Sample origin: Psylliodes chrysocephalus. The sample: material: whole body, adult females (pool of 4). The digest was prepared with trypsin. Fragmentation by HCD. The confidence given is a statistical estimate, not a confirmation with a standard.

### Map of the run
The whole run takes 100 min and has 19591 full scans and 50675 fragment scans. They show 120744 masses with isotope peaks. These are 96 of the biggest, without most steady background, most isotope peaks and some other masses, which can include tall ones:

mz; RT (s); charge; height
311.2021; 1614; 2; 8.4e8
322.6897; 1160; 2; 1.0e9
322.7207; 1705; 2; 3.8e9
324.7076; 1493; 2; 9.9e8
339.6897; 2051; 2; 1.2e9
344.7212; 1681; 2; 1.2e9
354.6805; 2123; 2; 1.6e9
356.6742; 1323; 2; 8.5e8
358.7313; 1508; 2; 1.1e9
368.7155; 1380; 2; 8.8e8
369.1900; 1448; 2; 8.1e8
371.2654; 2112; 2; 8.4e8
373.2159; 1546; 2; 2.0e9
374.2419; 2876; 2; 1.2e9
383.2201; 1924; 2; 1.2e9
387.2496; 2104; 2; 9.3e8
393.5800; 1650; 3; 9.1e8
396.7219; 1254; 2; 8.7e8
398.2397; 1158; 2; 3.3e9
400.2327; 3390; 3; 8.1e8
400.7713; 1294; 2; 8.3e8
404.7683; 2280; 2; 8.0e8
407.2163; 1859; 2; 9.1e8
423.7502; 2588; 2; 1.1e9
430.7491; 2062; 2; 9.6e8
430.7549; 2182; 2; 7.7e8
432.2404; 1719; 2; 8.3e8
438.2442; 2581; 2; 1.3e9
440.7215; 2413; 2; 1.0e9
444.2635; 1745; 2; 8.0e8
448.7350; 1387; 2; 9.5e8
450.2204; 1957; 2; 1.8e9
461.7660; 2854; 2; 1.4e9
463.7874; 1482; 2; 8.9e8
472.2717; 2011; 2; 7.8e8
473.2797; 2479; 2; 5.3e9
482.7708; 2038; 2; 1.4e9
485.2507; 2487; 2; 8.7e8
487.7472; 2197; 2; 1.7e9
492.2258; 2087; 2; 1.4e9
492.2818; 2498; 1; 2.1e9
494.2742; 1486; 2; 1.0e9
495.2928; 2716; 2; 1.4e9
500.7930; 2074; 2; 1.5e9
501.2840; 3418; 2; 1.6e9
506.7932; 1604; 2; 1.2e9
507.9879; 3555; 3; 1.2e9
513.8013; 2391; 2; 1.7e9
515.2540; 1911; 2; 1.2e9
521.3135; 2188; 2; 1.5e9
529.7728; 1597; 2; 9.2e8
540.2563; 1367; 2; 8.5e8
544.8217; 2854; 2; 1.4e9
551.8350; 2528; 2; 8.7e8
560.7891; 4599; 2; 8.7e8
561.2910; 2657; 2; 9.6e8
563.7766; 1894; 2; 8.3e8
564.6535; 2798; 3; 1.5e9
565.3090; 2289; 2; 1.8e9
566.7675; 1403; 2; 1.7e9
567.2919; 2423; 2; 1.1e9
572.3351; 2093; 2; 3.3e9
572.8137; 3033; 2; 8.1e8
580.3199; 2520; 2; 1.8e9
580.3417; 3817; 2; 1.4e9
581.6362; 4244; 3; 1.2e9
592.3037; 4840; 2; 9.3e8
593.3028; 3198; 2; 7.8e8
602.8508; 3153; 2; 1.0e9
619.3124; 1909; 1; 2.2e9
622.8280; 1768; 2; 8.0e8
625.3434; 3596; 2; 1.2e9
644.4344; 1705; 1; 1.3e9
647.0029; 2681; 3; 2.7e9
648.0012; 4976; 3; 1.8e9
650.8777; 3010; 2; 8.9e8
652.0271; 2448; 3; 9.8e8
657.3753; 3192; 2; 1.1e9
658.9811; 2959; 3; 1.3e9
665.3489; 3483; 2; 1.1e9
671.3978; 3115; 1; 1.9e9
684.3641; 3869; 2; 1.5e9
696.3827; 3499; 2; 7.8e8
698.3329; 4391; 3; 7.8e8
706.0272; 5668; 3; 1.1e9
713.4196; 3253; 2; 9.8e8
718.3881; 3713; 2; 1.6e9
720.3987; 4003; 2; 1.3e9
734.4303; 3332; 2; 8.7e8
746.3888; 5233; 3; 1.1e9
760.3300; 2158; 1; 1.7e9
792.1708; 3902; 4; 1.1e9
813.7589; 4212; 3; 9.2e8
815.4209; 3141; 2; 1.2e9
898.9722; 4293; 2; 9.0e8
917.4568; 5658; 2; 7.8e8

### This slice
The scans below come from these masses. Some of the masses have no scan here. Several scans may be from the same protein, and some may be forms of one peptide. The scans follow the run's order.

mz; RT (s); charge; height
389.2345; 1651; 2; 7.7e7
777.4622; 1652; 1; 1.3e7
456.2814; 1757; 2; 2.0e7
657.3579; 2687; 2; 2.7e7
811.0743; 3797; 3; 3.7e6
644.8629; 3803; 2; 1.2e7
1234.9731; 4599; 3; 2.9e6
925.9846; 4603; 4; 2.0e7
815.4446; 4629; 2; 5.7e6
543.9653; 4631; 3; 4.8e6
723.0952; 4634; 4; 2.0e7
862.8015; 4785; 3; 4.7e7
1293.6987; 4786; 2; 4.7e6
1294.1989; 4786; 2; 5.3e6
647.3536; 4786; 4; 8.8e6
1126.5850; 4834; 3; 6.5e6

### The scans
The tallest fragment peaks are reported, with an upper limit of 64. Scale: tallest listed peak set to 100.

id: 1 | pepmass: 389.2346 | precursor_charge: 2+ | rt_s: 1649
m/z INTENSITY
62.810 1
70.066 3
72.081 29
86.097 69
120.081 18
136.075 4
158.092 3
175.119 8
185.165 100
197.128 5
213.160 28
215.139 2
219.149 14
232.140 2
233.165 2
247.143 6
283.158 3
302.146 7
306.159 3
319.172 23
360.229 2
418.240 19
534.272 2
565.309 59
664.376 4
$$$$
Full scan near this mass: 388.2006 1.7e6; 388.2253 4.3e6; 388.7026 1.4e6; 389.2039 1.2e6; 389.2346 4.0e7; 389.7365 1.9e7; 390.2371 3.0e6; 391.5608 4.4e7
Sequence: LVFVSGR [almost certain, 99%]
Source protein: Uncharacterized protein (PSYICH_LOCUS4384, A0A9P0CR35)
Peak identities: {"72.08": "imm(V)", "86.10": "imm(L/I)", "120.08": "imm(F)", "158.09": "y1-NH3", "175.12": "y1", "185.17": "a2", "213.16": "b2", "219.15": "internal-VF-CO", "232.14": "y2", "247.14": "internal-VF", "283.16": "y5++", "302.15": "y3-NH3", "319.17": "y3", "360.23": "b3", "418.24": "y4", "565.31": "y5", "664.38": "y6"}

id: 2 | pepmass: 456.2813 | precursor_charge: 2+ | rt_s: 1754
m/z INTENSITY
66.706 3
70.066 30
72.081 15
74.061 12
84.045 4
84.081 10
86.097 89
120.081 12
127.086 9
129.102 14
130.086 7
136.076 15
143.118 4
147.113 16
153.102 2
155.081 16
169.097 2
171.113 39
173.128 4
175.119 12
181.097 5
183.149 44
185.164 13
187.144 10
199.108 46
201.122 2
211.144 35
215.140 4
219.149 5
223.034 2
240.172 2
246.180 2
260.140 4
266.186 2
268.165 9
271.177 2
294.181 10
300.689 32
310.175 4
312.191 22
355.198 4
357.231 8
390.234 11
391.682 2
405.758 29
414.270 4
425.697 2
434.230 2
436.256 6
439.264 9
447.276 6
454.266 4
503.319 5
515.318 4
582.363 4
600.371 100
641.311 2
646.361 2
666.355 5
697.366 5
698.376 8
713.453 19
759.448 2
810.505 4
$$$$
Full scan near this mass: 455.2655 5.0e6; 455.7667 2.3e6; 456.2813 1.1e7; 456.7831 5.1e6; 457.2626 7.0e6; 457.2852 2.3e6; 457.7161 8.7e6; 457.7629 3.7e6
Sequence: TPLPIGSVK [almost certain, 99%]
Source protein: Uncharacterized protein (PSYICH_LOCUS4384, A0A9P0CR35)
Peak identities: {"70.07": "imm(P)", "72.08": "imm(V)", "74.06": "a1", "84.08": "imm(K-NH3)", "86.10": "imm(L/I)", "129.10": "y1-H2O", "130.09": "y1-NH3", "147.11": "y1", "171.11": "a2", "181.10": "b2-H2O", "183.15": "internal-PL-CO", "199.11": "b2", "211.14": "internal-PL", "246.18": "y2", "294.18": "b3-H2O", "300.69": "y6++", "312.19": "b3", "355.20": "internal-PIGS", "357.23": "y7++", "390.23": "y4", "405.76": "y8++", "447.28": "p-H2O++", "454.27": "internal-PIGSV", "503.32": "y5", "582.36": "y6-H2O", "600.37": "y6", "713.45": "y7", "810.51": "y8"}
Apparently also in the isolation window: GPLMTPIGK, 2+, precursor 457.26. Ions: b2 155.08, b3 268.17, y4 414.27, y5 515.32, y6 646.36, y7 759.45

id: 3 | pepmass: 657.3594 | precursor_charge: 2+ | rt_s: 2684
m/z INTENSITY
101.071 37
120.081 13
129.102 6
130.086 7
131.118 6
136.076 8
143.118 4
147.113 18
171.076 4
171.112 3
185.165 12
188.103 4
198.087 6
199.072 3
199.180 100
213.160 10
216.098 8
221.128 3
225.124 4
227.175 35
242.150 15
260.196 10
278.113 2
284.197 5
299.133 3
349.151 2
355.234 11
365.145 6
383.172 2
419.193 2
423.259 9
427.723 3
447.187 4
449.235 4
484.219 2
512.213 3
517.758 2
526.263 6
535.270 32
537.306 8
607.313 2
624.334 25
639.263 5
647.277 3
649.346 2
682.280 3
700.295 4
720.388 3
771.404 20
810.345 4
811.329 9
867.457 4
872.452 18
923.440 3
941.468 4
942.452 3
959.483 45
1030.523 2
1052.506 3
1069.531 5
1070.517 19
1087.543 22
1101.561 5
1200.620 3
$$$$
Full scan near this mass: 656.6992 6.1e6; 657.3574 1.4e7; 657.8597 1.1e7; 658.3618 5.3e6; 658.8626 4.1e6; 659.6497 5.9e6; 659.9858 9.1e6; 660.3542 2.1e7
Sequence: LLQSTFSNYIK [almost certain, 99%]
Source protein: Uncharacterized protein (PSYICH_LOCUS4384, A0A9P0CR35)
Peak identities: {"101.07": "imm(Q)", "120.08": "imm(F)", "129.10": "y1-H2O", "130.09": "y1-NH3", "136.08": "imm(Y)", "147.11": "y1", "188.10": "internal-QS-CO", "198.09": "internal-QS-H2O", "199.18": "a2", "216.10": "internal-QS", "227.18": "b2", "242.15": "internal-LQ", "260.20": "y2", "278.11": "internal-NY", "349.15": "internal-FSN", "355.23": "b3", "365.15": "internal-SNY", "423.26": "y3", "427.72": "y7-H2O++", "512.21": "internal-FSNY", "535.27": "y9-H2O++", "537.31": "y4", "607.31": "y5-NH3", "624.33": "y5", "771.40": "y6", "872.45": "y7", "941.47": "y8-H2O", "942.45": "y8-NH3", "959.48": "y8", "1069.53": "y9-H2O", "1070.52": "y9-NH3", "1087.54": "y9", "1200.62": "y10"}

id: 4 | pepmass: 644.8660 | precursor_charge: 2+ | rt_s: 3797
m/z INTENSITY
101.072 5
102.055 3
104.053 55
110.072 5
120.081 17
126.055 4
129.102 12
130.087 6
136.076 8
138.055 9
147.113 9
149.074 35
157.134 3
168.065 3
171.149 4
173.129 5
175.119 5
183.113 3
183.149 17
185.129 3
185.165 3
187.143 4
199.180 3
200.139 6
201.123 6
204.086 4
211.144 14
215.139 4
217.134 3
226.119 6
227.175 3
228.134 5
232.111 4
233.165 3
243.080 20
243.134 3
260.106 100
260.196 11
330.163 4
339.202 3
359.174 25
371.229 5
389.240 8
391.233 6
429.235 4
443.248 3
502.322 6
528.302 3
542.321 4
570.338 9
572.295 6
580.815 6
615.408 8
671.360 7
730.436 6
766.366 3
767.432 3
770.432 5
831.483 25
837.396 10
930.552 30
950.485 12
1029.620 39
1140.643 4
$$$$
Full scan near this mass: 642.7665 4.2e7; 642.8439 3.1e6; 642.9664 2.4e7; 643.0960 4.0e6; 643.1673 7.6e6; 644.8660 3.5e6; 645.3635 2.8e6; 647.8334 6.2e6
Sequence: MQVVTDLLEIK [almost certain, 99%]
Source protein: Uncharacterized protein (PSYICH_LOCUS4384, A0A9P0CR35)
Peak identities: {"101.07": "imm(Q)", "102.06": "imm(E)", "104.05": "imm(M)", "129.10": "y1-H2O", "130.09": "y1-NH3", "147.11": "y1", "173.13": "internal-VT-CO", "183.11": "internal-VT-H2O", "199.18": "internal-LL-CO", "200.14": "internal-QV-CO", "201.12": "internal-VT", "215.14": "internal-LE-CO", "227.18": "internal-LL", "228.13": "internal-QV", "232.11": "a2", "243.08": "b2-NH3", "243.13": "internal-LE", "260.11": "b2", "260.20": "y2", "359.17": "b3", "371.23": "y3-H2O", "389.24": "y3", "429.24": "internal-VTDL", "443.25": "internal-TDLL", "502.32": "y4", "570.34": "y10-H2O++", "615.41": "y5", "730.44": "y6", "831.48": "y7", "930.55": "y8", "1029.62": "y9", "1140.64": "y10-NH3"}

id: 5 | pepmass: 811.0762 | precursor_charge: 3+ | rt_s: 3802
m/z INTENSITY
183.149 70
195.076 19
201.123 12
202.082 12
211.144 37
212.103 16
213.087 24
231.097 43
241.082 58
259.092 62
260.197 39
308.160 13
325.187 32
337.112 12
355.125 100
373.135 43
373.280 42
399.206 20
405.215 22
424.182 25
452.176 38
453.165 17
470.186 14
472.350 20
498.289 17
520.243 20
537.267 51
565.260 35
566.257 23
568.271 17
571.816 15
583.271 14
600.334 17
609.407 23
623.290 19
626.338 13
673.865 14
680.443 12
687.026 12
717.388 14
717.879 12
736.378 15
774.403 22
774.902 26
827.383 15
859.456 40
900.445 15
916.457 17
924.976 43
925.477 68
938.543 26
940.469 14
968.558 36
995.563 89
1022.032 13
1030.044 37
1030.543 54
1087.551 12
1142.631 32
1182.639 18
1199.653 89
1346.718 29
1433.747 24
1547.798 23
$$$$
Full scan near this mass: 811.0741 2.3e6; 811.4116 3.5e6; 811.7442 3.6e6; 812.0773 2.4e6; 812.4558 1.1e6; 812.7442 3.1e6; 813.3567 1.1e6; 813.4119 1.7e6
Sequence: EENPIMGINSFGFGGSNAHVIIK [almost certain, 99%]
Source protein: Uncharacterized protein (PSYICH_LOCUS4384, A0A9P0CR35)
Peak identities: {"183.15": "internal-PI-CO", "202.08": "internal-NS", "211.14": "internal-PI", "212.10": "internal-NP", "231.10": "a2", "241.08": "b2-H2O", "259.09": "b2", "260.20": "y2", "325.19": "internal-NPI", "355.13": "b3-H2O", "373.14": "b3", "373.28": "y3", "399.21": "internal-PIMG", "452.18": "b4-H2O", "453.17": "b4-NH3", "470.19": "b4", "472.35": "y4", "498.29": "y10++", "565.26": "b5-H2O", "571.82": "y11++", "583.27": "b5", "600.33": "y12++", "609.41": "y5", "626.34": "internal-PIMGIN", "673.87": "y13++", "680.44": "y6", "717.39": "y14++", "774.40": "y15++", "774.90": "y15++ M+1", "859.46": "y17++", "916.46": "y18-NH3++", "924.98": "y18++", "925.48": "y18++ M+1", "938.54": "y9", "995.56": "y10", "1030.04": "y20++", "1030.54": "y20++ M+1", "1142.63": "y11", "1182.64": "y12-NH3", "1199.65": "y12", "1346.72": "y13", "1433.75": "y14", "1547.80": "y15"}

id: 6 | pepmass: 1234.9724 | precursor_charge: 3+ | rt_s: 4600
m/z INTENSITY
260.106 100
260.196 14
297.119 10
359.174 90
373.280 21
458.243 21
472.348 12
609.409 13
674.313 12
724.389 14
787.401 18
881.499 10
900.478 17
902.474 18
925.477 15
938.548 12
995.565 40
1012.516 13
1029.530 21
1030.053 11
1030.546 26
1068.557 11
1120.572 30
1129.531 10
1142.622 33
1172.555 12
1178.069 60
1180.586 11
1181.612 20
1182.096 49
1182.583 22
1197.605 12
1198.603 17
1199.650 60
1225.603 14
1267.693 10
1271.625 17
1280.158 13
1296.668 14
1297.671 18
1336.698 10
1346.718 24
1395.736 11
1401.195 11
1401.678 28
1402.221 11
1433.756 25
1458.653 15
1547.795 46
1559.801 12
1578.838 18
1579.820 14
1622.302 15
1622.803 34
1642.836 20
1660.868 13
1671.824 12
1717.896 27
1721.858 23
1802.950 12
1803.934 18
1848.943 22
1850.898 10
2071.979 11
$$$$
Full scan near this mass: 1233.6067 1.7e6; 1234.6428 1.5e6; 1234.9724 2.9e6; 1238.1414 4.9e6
Sequence: MQVVTDLLEIKEENPIMGINSFGFGGSNAHVIIK selected as M+2 [almost certain, 99%]
Source protein: Uncharacterized protein (PSYICH_LOCUS4384, A0A9P0CR35)
Peak identities: {"260.11": "b2", "260.20": "y2", "359.17": "b3", "373.28": "y3", "458.24": "b4", "472.35": "y4", "609.41": "y5", "674.31": "b6", "787.40": "b7", "900.48": "b8", "938.55": "y9", "995.57": "y10", "1029.53": "b9", "1030.05": "y20++", "1068.56": "b19-H2O++", "1142.62": "b10", "1199.65": "y12", "1271.63": "b23-NH3++", "1280.16": "b23++", "1336.70": "y25++", "1346.72": "y13", "1401.68": "b26-H2O++", "1433.76": "y14", "1547.80": "y15", "1642.84": "b14", "1660.87": "y16", "1717.90": "y17", "1721.86": "b15-H2O", "1848.94": "y18"}

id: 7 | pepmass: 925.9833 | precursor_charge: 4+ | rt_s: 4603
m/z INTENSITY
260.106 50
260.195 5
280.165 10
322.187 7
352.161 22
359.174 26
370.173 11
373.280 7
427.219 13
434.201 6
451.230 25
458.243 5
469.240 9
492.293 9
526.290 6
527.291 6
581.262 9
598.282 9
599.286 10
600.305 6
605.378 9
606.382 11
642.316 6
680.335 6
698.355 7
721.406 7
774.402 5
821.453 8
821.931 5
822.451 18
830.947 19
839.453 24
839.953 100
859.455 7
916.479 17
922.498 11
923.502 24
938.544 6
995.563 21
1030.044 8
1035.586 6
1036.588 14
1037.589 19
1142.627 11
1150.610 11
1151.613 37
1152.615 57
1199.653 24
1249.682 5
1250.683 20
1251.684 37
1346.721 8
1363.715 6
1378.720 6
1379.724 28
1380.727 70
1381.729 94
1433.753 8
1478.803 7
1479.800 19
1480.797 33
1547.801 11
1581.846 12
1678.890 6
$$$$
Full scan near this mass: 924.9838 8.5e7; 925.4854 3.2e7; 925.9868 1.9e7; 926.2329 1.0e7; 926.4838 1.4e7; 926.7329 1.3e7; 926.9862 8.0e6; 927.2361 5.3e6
Against scan 5, this peptide measures about 1269.70 Da heavier. Recurring here: that scan's y10, y12, y13, y14, y15, y15++, y17++ and y20++.
Sequence: MQVVTDLLEIKEENPIMGINSFGFGGSNAHVIIK [highly likely, 90%]
Source protein: Uncharacterized protein (PSYICH_LOCUS4384, A0A9P0CR35)
Peak identities: {"260.11": "b2", "260.20": "y2", "359.17": "b3", "373.28": "y3", "458.24": "b4", "774.40": "y15++", "830.95": "y16++", "859.46": "y17++", "938.54": "y9", "995.56": "y10", "1030.04": "y20++", "1199.65": "y12", "1346.72": "y13", "1381.73": "b12-H2O", "1433.75": "y14", "1547.80": "y15"}

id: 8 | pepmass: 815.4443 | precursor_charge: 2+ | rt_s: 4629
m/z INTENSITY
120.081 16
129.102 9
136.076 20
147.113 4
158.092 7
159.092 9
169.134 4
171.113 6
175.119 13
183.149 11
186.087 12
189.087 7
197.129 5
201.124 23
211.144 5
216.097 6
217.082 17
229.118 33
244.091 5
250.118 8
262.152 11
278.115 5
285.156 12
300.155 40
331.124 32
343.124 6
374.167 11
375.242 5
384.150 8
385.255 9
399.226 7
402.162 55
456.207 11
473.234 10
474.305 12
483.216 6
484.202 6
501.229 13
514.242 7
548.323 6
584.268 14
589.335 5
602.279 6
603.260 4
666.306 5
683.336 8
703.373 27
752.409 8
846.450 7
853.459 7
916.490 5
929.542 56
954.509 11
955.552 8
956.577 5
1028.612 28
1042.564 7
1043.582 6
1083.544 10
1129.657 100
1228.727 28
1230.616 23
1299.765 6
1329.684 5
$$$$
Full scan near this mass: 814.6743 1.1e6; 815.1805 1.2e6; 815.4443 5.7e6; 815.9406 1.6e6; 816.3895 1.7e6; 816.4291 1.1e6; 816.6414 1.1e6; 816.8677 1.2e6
Sequence: SENAVTVLLNDVISR [almost certain, 99%]
Source protein: Uncharacterized protein (PSYICH_LOCUS4384, A0A9P0CR35)
Peak identities: {"158.09": "y1-NH3", "171.11": "internal-AV", "175.12": "y1", "186.09": "internal-NA", "189.09": "a2", "201.12": "internal-VT", "216.10": "internal-EN-CO", "217.08": "b2", "244.09": "internal-EN", "262.15": "y2", "285.16": "internal-NAV", "331.12": "b3", "374.17": "a4", "384.15": "b4-H2O", "402.16": "b4", "473.23": "a5", "474.31": "y4", "483.22": "b5-H2O", "484.20": "b5-NH3", "501.23": "b5", "584.27": "b6-H2O", "589.34": "y5", "602.28": "b6", "683.34": "b7-H2O", "703.37": "y6", "929.54": "y8", "1028.61": "y9", "1129.66": "y10", "1228.73": "y11", "1299.77": "y12"}

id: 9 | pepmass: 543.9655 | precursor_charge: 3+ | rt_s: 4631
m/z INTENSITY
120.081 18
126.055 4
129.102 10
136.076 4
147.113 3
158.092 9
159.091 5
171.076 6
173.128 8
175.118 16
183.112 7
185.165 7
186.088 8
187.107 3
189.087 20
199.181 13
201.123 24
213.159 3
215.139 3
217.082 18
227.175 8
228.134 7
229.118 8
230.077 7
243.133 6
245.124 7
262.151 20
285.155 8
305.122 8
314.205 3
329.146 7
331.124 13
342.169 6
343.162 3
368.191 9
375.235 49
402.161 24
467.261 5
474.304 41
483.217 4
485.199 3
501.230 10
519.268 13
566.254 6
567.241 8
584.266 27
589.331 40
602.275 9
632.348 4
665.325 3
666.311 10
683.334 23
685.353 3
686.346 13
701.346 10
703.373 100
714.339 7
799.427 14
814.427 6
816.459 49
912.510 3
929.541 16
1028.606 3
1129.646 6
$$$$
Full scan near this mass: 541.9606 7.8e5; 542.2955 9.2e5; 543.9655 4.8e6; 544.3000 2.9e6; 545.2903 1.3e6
Same neutral mass as scan 8, at another charge and at about the same time. Shared peaks include that scan's y1, y2, y4, y5, y6, y8, y9 and y10.
Sequence: SENAVTVLLNDVISR [almost certain, 99%]
Source protein: Uncharacterized protein (PSYICH_LOCUS4384, A0A9P0CR35)
Peak identities: {"158.09": "y1-NH3", "173.13": "internal-VT-CO", "175.12": "y1", "183.11": "internal-VT-H2O", "185.17": "internal-VL-CO", "186.09": "internal-NA", "189.09": "a2", "199.18": "internal-LL-CO", "201.12": "internal-VT", "213.16": "internal-VL", "217.08": "b2", "227.18": "internal-LL", "228.13": "internal-LN", "230.08": "internal-ND", "245.12": "y2-NH3", "262.15": "y2", "285.16": "internal-NAV", "314.21": "internal-TVL", "329.15": "internal-NDV", "331.12": "b3", "343.16": "internal-LND", "375.24": "y3", "402.16": "b4", "474.30": "y4", "483.22": "b5-H2O", "501.23": "b5", "584.27": "b6-H2O", "589.33": "y5", "602.28": "b6", "683.33": "b7-H2O", "686.35": "y6-NH3", "701.35": "b7", "703.37": "y6", "799.43": "y7-NH3", "814.43": "b8", "816.46": "y7", "912.51": "y8-NH3", "929.54": "y8", "1028.61": "y9", "1129.65": "y10"}

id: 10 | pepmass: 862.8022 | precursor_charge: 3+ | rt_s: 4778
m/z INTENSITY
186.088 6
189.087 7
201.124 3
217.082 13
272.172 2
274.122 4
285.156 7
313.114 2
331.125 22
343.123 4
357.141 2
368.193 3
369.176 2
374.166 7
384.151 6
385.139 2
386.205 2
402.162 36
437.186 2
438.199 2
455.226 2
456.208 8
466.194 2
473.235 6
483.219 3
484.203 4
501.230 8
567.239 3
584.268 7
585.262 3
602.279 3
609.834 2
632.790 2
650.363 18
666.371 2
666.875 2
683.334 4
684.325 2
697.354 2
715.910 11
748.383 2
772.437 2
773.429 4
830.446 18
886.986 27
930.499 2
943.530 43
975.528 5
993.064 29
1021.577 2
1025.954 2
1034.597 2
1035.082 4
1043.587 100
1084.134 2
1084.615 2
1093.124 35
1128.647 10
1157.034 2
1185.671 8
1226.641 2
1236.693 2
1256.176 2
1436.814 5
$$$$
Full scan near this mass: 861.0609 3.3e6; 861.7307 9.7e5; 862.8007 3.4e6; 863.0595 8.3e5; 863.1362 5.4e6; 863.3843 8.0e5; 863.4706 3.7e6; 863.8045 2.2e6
Relative to scan 9, the neutral mass is about 956.51 Da heavier. Recurring here: scan 9's b2, b3, b4, b5 and b6.
Sequence: SENAVTVLLNDVISRPLDVNYVR [almost certain, 99%]
Source protein: Uncharacterized protein (PSYICH_LOCUS4384, A0A9P0CR35)
Peak identities: {"186.09": "internal-NA", "189.09": "a2", "201.12": "internal-VT", "217.08": "b2", "285.16": "internal-NAV", "313.11": "b3-H2O", "331.13": "b3", "374.17": "a4", "384.15": "b4-H2O", "385.14": "b4-NH3", "386.21": "internal-NAVT", "402.16": "b4", "473.24": "a5", "483.22": "b5-H2O", "484.20": "b5-NH3", "501.23": "b5", "584.27": "b6-H2O", "602.28": "b6", "609.83": "y10++", "650.36": "y5", "666.37": "y11++", "666.88": "y11++ M+1", "683.33": "b7-H2O", "684.33": "b7-NH3", "715.91": "y12++", "773.43": "y13++", "830.45": "y14++", "886.99": "y15++", "943.53": "y16++", "975.53": "y8", "993.06": "y17++", "1035.08": "y18-NH3++", "1043.59": "y18++", "1084.62": "y19-NH3++", "1093.12": "y19++", "1128.65": "y20++", "1185.67": "y21++"}

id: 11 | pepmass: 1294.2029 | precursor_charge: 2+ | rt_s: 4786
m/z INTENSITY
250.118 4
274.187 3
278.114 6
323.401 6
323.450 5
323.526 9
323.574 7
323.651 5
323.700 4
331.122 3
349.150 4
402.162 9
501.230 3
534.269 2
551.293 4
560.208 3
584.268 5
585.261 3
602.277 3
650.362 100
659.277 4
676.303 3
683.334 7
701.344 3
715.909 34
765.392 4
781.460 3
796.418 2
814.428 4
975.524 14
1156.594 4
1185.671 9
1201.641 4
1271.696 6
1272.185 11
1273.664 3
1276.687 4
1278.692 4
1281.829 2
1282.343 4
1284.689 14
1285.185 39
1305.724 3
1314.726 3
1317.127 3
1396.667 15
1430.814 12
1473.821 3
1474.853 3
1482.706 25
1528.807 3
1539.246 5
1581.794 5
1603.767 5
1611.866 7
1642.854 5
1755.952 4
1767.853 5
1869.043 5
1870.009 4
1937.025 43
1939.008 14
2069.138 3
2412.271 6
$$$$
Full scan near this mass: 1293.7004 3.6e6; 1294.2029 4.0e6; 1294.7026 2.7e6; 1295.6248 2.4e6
Sequence: SENAVTVLLNDVISRPLDVNYVR selected as M+1 [almost certain, 99%]
Source protein: Uncharacterized protein (PSYICH_LOCUS4384, A0A9P0CR35)
Peak identities: {"250.12": "internal-NY-CO", "274.19": "y2", "278.11": "internal-NY", "331.12": "b3", "402.16": "b4", "501.23": "b5", "534.27": "y4-NH3", "551.29": "y4", "584.27": "b6-H2O", "602.28": "b6", "650.36": "y5", "683.33": "b7-H2O", "701.34": "b7", "715.91": "y12++", "765.39": "y6", "796.42": "b8-H2O", "814.43": "b8", "975.52": "y8", "1156.59": "b11", "1185.67": "y21++", "1201.64": "y10-NH3", "1284.69": "p-H2O++", "1285.19": "p-NH3++", "1314.73": "y11-NH3", "1430.81": "y12", "1528.81": "y13-NH3", "1611.87": "b15", "1642.85": "y14-NH3", "1755.95": "y15-NH3", "1937.03": "b18", "2069.14": "y18-NH3", "2412.27": "b22"}

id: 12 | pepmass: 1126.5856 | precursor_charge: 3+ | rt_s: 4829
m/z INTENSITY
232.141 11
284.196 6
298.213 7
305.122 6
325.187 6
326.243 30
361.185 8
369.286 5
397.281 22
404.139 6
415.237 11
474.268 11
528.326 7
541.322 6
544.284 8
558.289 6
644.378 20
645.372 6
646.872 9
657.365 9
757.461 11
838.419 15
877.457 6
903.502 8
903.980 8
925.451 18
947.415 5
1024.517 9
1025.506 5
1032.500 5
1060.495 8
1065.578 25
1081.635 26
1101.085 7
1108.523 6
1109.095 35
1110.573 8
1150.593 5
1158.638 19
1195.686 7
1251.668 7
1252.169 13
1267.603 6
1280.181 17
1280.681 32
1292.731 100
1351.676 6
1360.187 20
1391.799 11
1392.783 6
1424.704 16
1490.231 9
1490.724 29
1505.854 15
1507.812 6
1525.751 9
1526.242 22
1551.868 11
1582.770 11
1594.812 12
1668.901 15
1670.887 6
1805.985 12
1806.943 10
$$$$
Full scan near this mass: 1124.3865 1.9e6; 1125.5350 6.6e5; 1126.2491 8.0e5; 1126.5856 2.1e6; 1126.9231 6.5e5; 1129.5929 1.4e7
Sequence: VLLAMEC[Carbamidomethyl]GWVSPNIHYNVPNPNLLGIIEGR selected as M+2 [almost certain, 99%]
Source protein: Uncharacterized protein (PSYICH_LOCUS4384, A0A9P0CR35)
Peak identities: {"232.14": "y2", "284.20": "internal-LLG", "298.21": "internal-LLA", "325.19": "internal-PNI", "326.24": "b3", "361.19": "y3", "369.29": "a4", "397.28": "b4", "404.14": "internal-C[Carbamidomethyl]GW", "474.27": "y4", "528.33": "b5", "541.32": "y10++", "644.38": "y6", "646.87": "y12++", "657.37": "b6", "757.46": "y7", "903.50": "y16++", "1032.50": "a9", "1060.50": "b9", "1065.58": "y19++", "1081.64": "y10", "1109.10": "y20++", "1158.64": "y21++", "1195.69": "y11", "1251.67": "y22++", "1252.17": "y22++ M+1", "1280.18": "y23++", "1280.68": "y23++ M+1", "1292.73": "y12", "1351.68": "y24-NH3++", "1360.19": "y24++", "1391.80": "y13", "1424.70": "y25++", "1490.23": "y26++", "1490.72": "y26++ M+1", "1505.85": "y14", "1525.75": "y27++", "1526.24": "y27++ M+1", "1668.90": "y15", "1805.99": "y16"}

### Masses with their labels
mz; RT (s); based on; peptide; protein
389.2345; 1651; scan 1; LVFVSGR; Uncharacterized protein (A0A9P0CR35)
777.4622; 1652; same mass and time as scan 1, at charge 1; LVFVSGR; Uncharacterized protein (A0A9P0CR35)
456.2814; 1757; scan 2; TPLPIGSVK; Uncharacterized protein (A0A9P0CR35)
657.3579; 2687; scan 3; LLQSTFSNYIK; Uncharacterized protein (A0A9P0CR35)
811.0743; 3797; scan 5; EENPIMGINSFGFGGSNAHVIIK; Uncharacterized protein (A0A9P0CR35)
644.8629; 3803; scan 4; MQVVTDLLEIK; Uncharacterized protein (A0A9P0CR35)
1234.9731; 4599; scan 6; MQVVTDLLEIKEENPIMGINSFGFGGSNAHVIIK selected as M+2; Uncharacterized protein (A0A9P0CR35)
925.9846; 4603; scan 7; MQVVTDLLEIKEENPIMGINSFGFGGSNAHVIIK; Uncharacterized protein (A0A9P0CR35)
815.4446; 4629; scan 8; SENAVTVLLNDVISR; Uncharacterized protein (A0A9P0CR35)
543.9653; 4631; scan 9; SENAVTVLLNDVISR; Uncharacterized protein (A0A9P0CR35)
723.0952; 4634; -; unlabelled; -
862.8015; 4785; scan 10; SENAVTVLLNDVISRPLDVNYVR; Uncharacterized protein (A0A9P0CR35)
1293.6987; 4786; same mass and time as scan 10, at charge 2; SENAVTVLLNDVISRPLDVNYVR; Uncharacterized protein (A0A9P0CR35)
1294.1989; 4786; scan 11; SENAVTVLLNDVISRPLDVNYVR selected as M+1; Uncharacterized protein (A0A9P0CR35)
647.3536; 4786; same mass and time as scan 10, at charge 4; SENAVTVLLNDVISRPLDVNYVR; Uncharacterized protein (A0A9P0CR35)
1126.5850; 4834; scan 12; VLLAMEC[Carbamidomethyl]GWVSPNIHYNVPNPNLLGIIEGR selected as M+2; Uncharacterized protein (A0A9P0CR35)

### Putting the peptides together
- Scans 1, 2, 3, 4, 5, 6, 7, 8, 9, 10, 11 and 12: 9 peptides of Uncharacterized protein (PSYICH_LOCUS4384, A0A9P0CR35). These scans cover residues 339-347, 365-428 and 445-485 of its 2276 residues.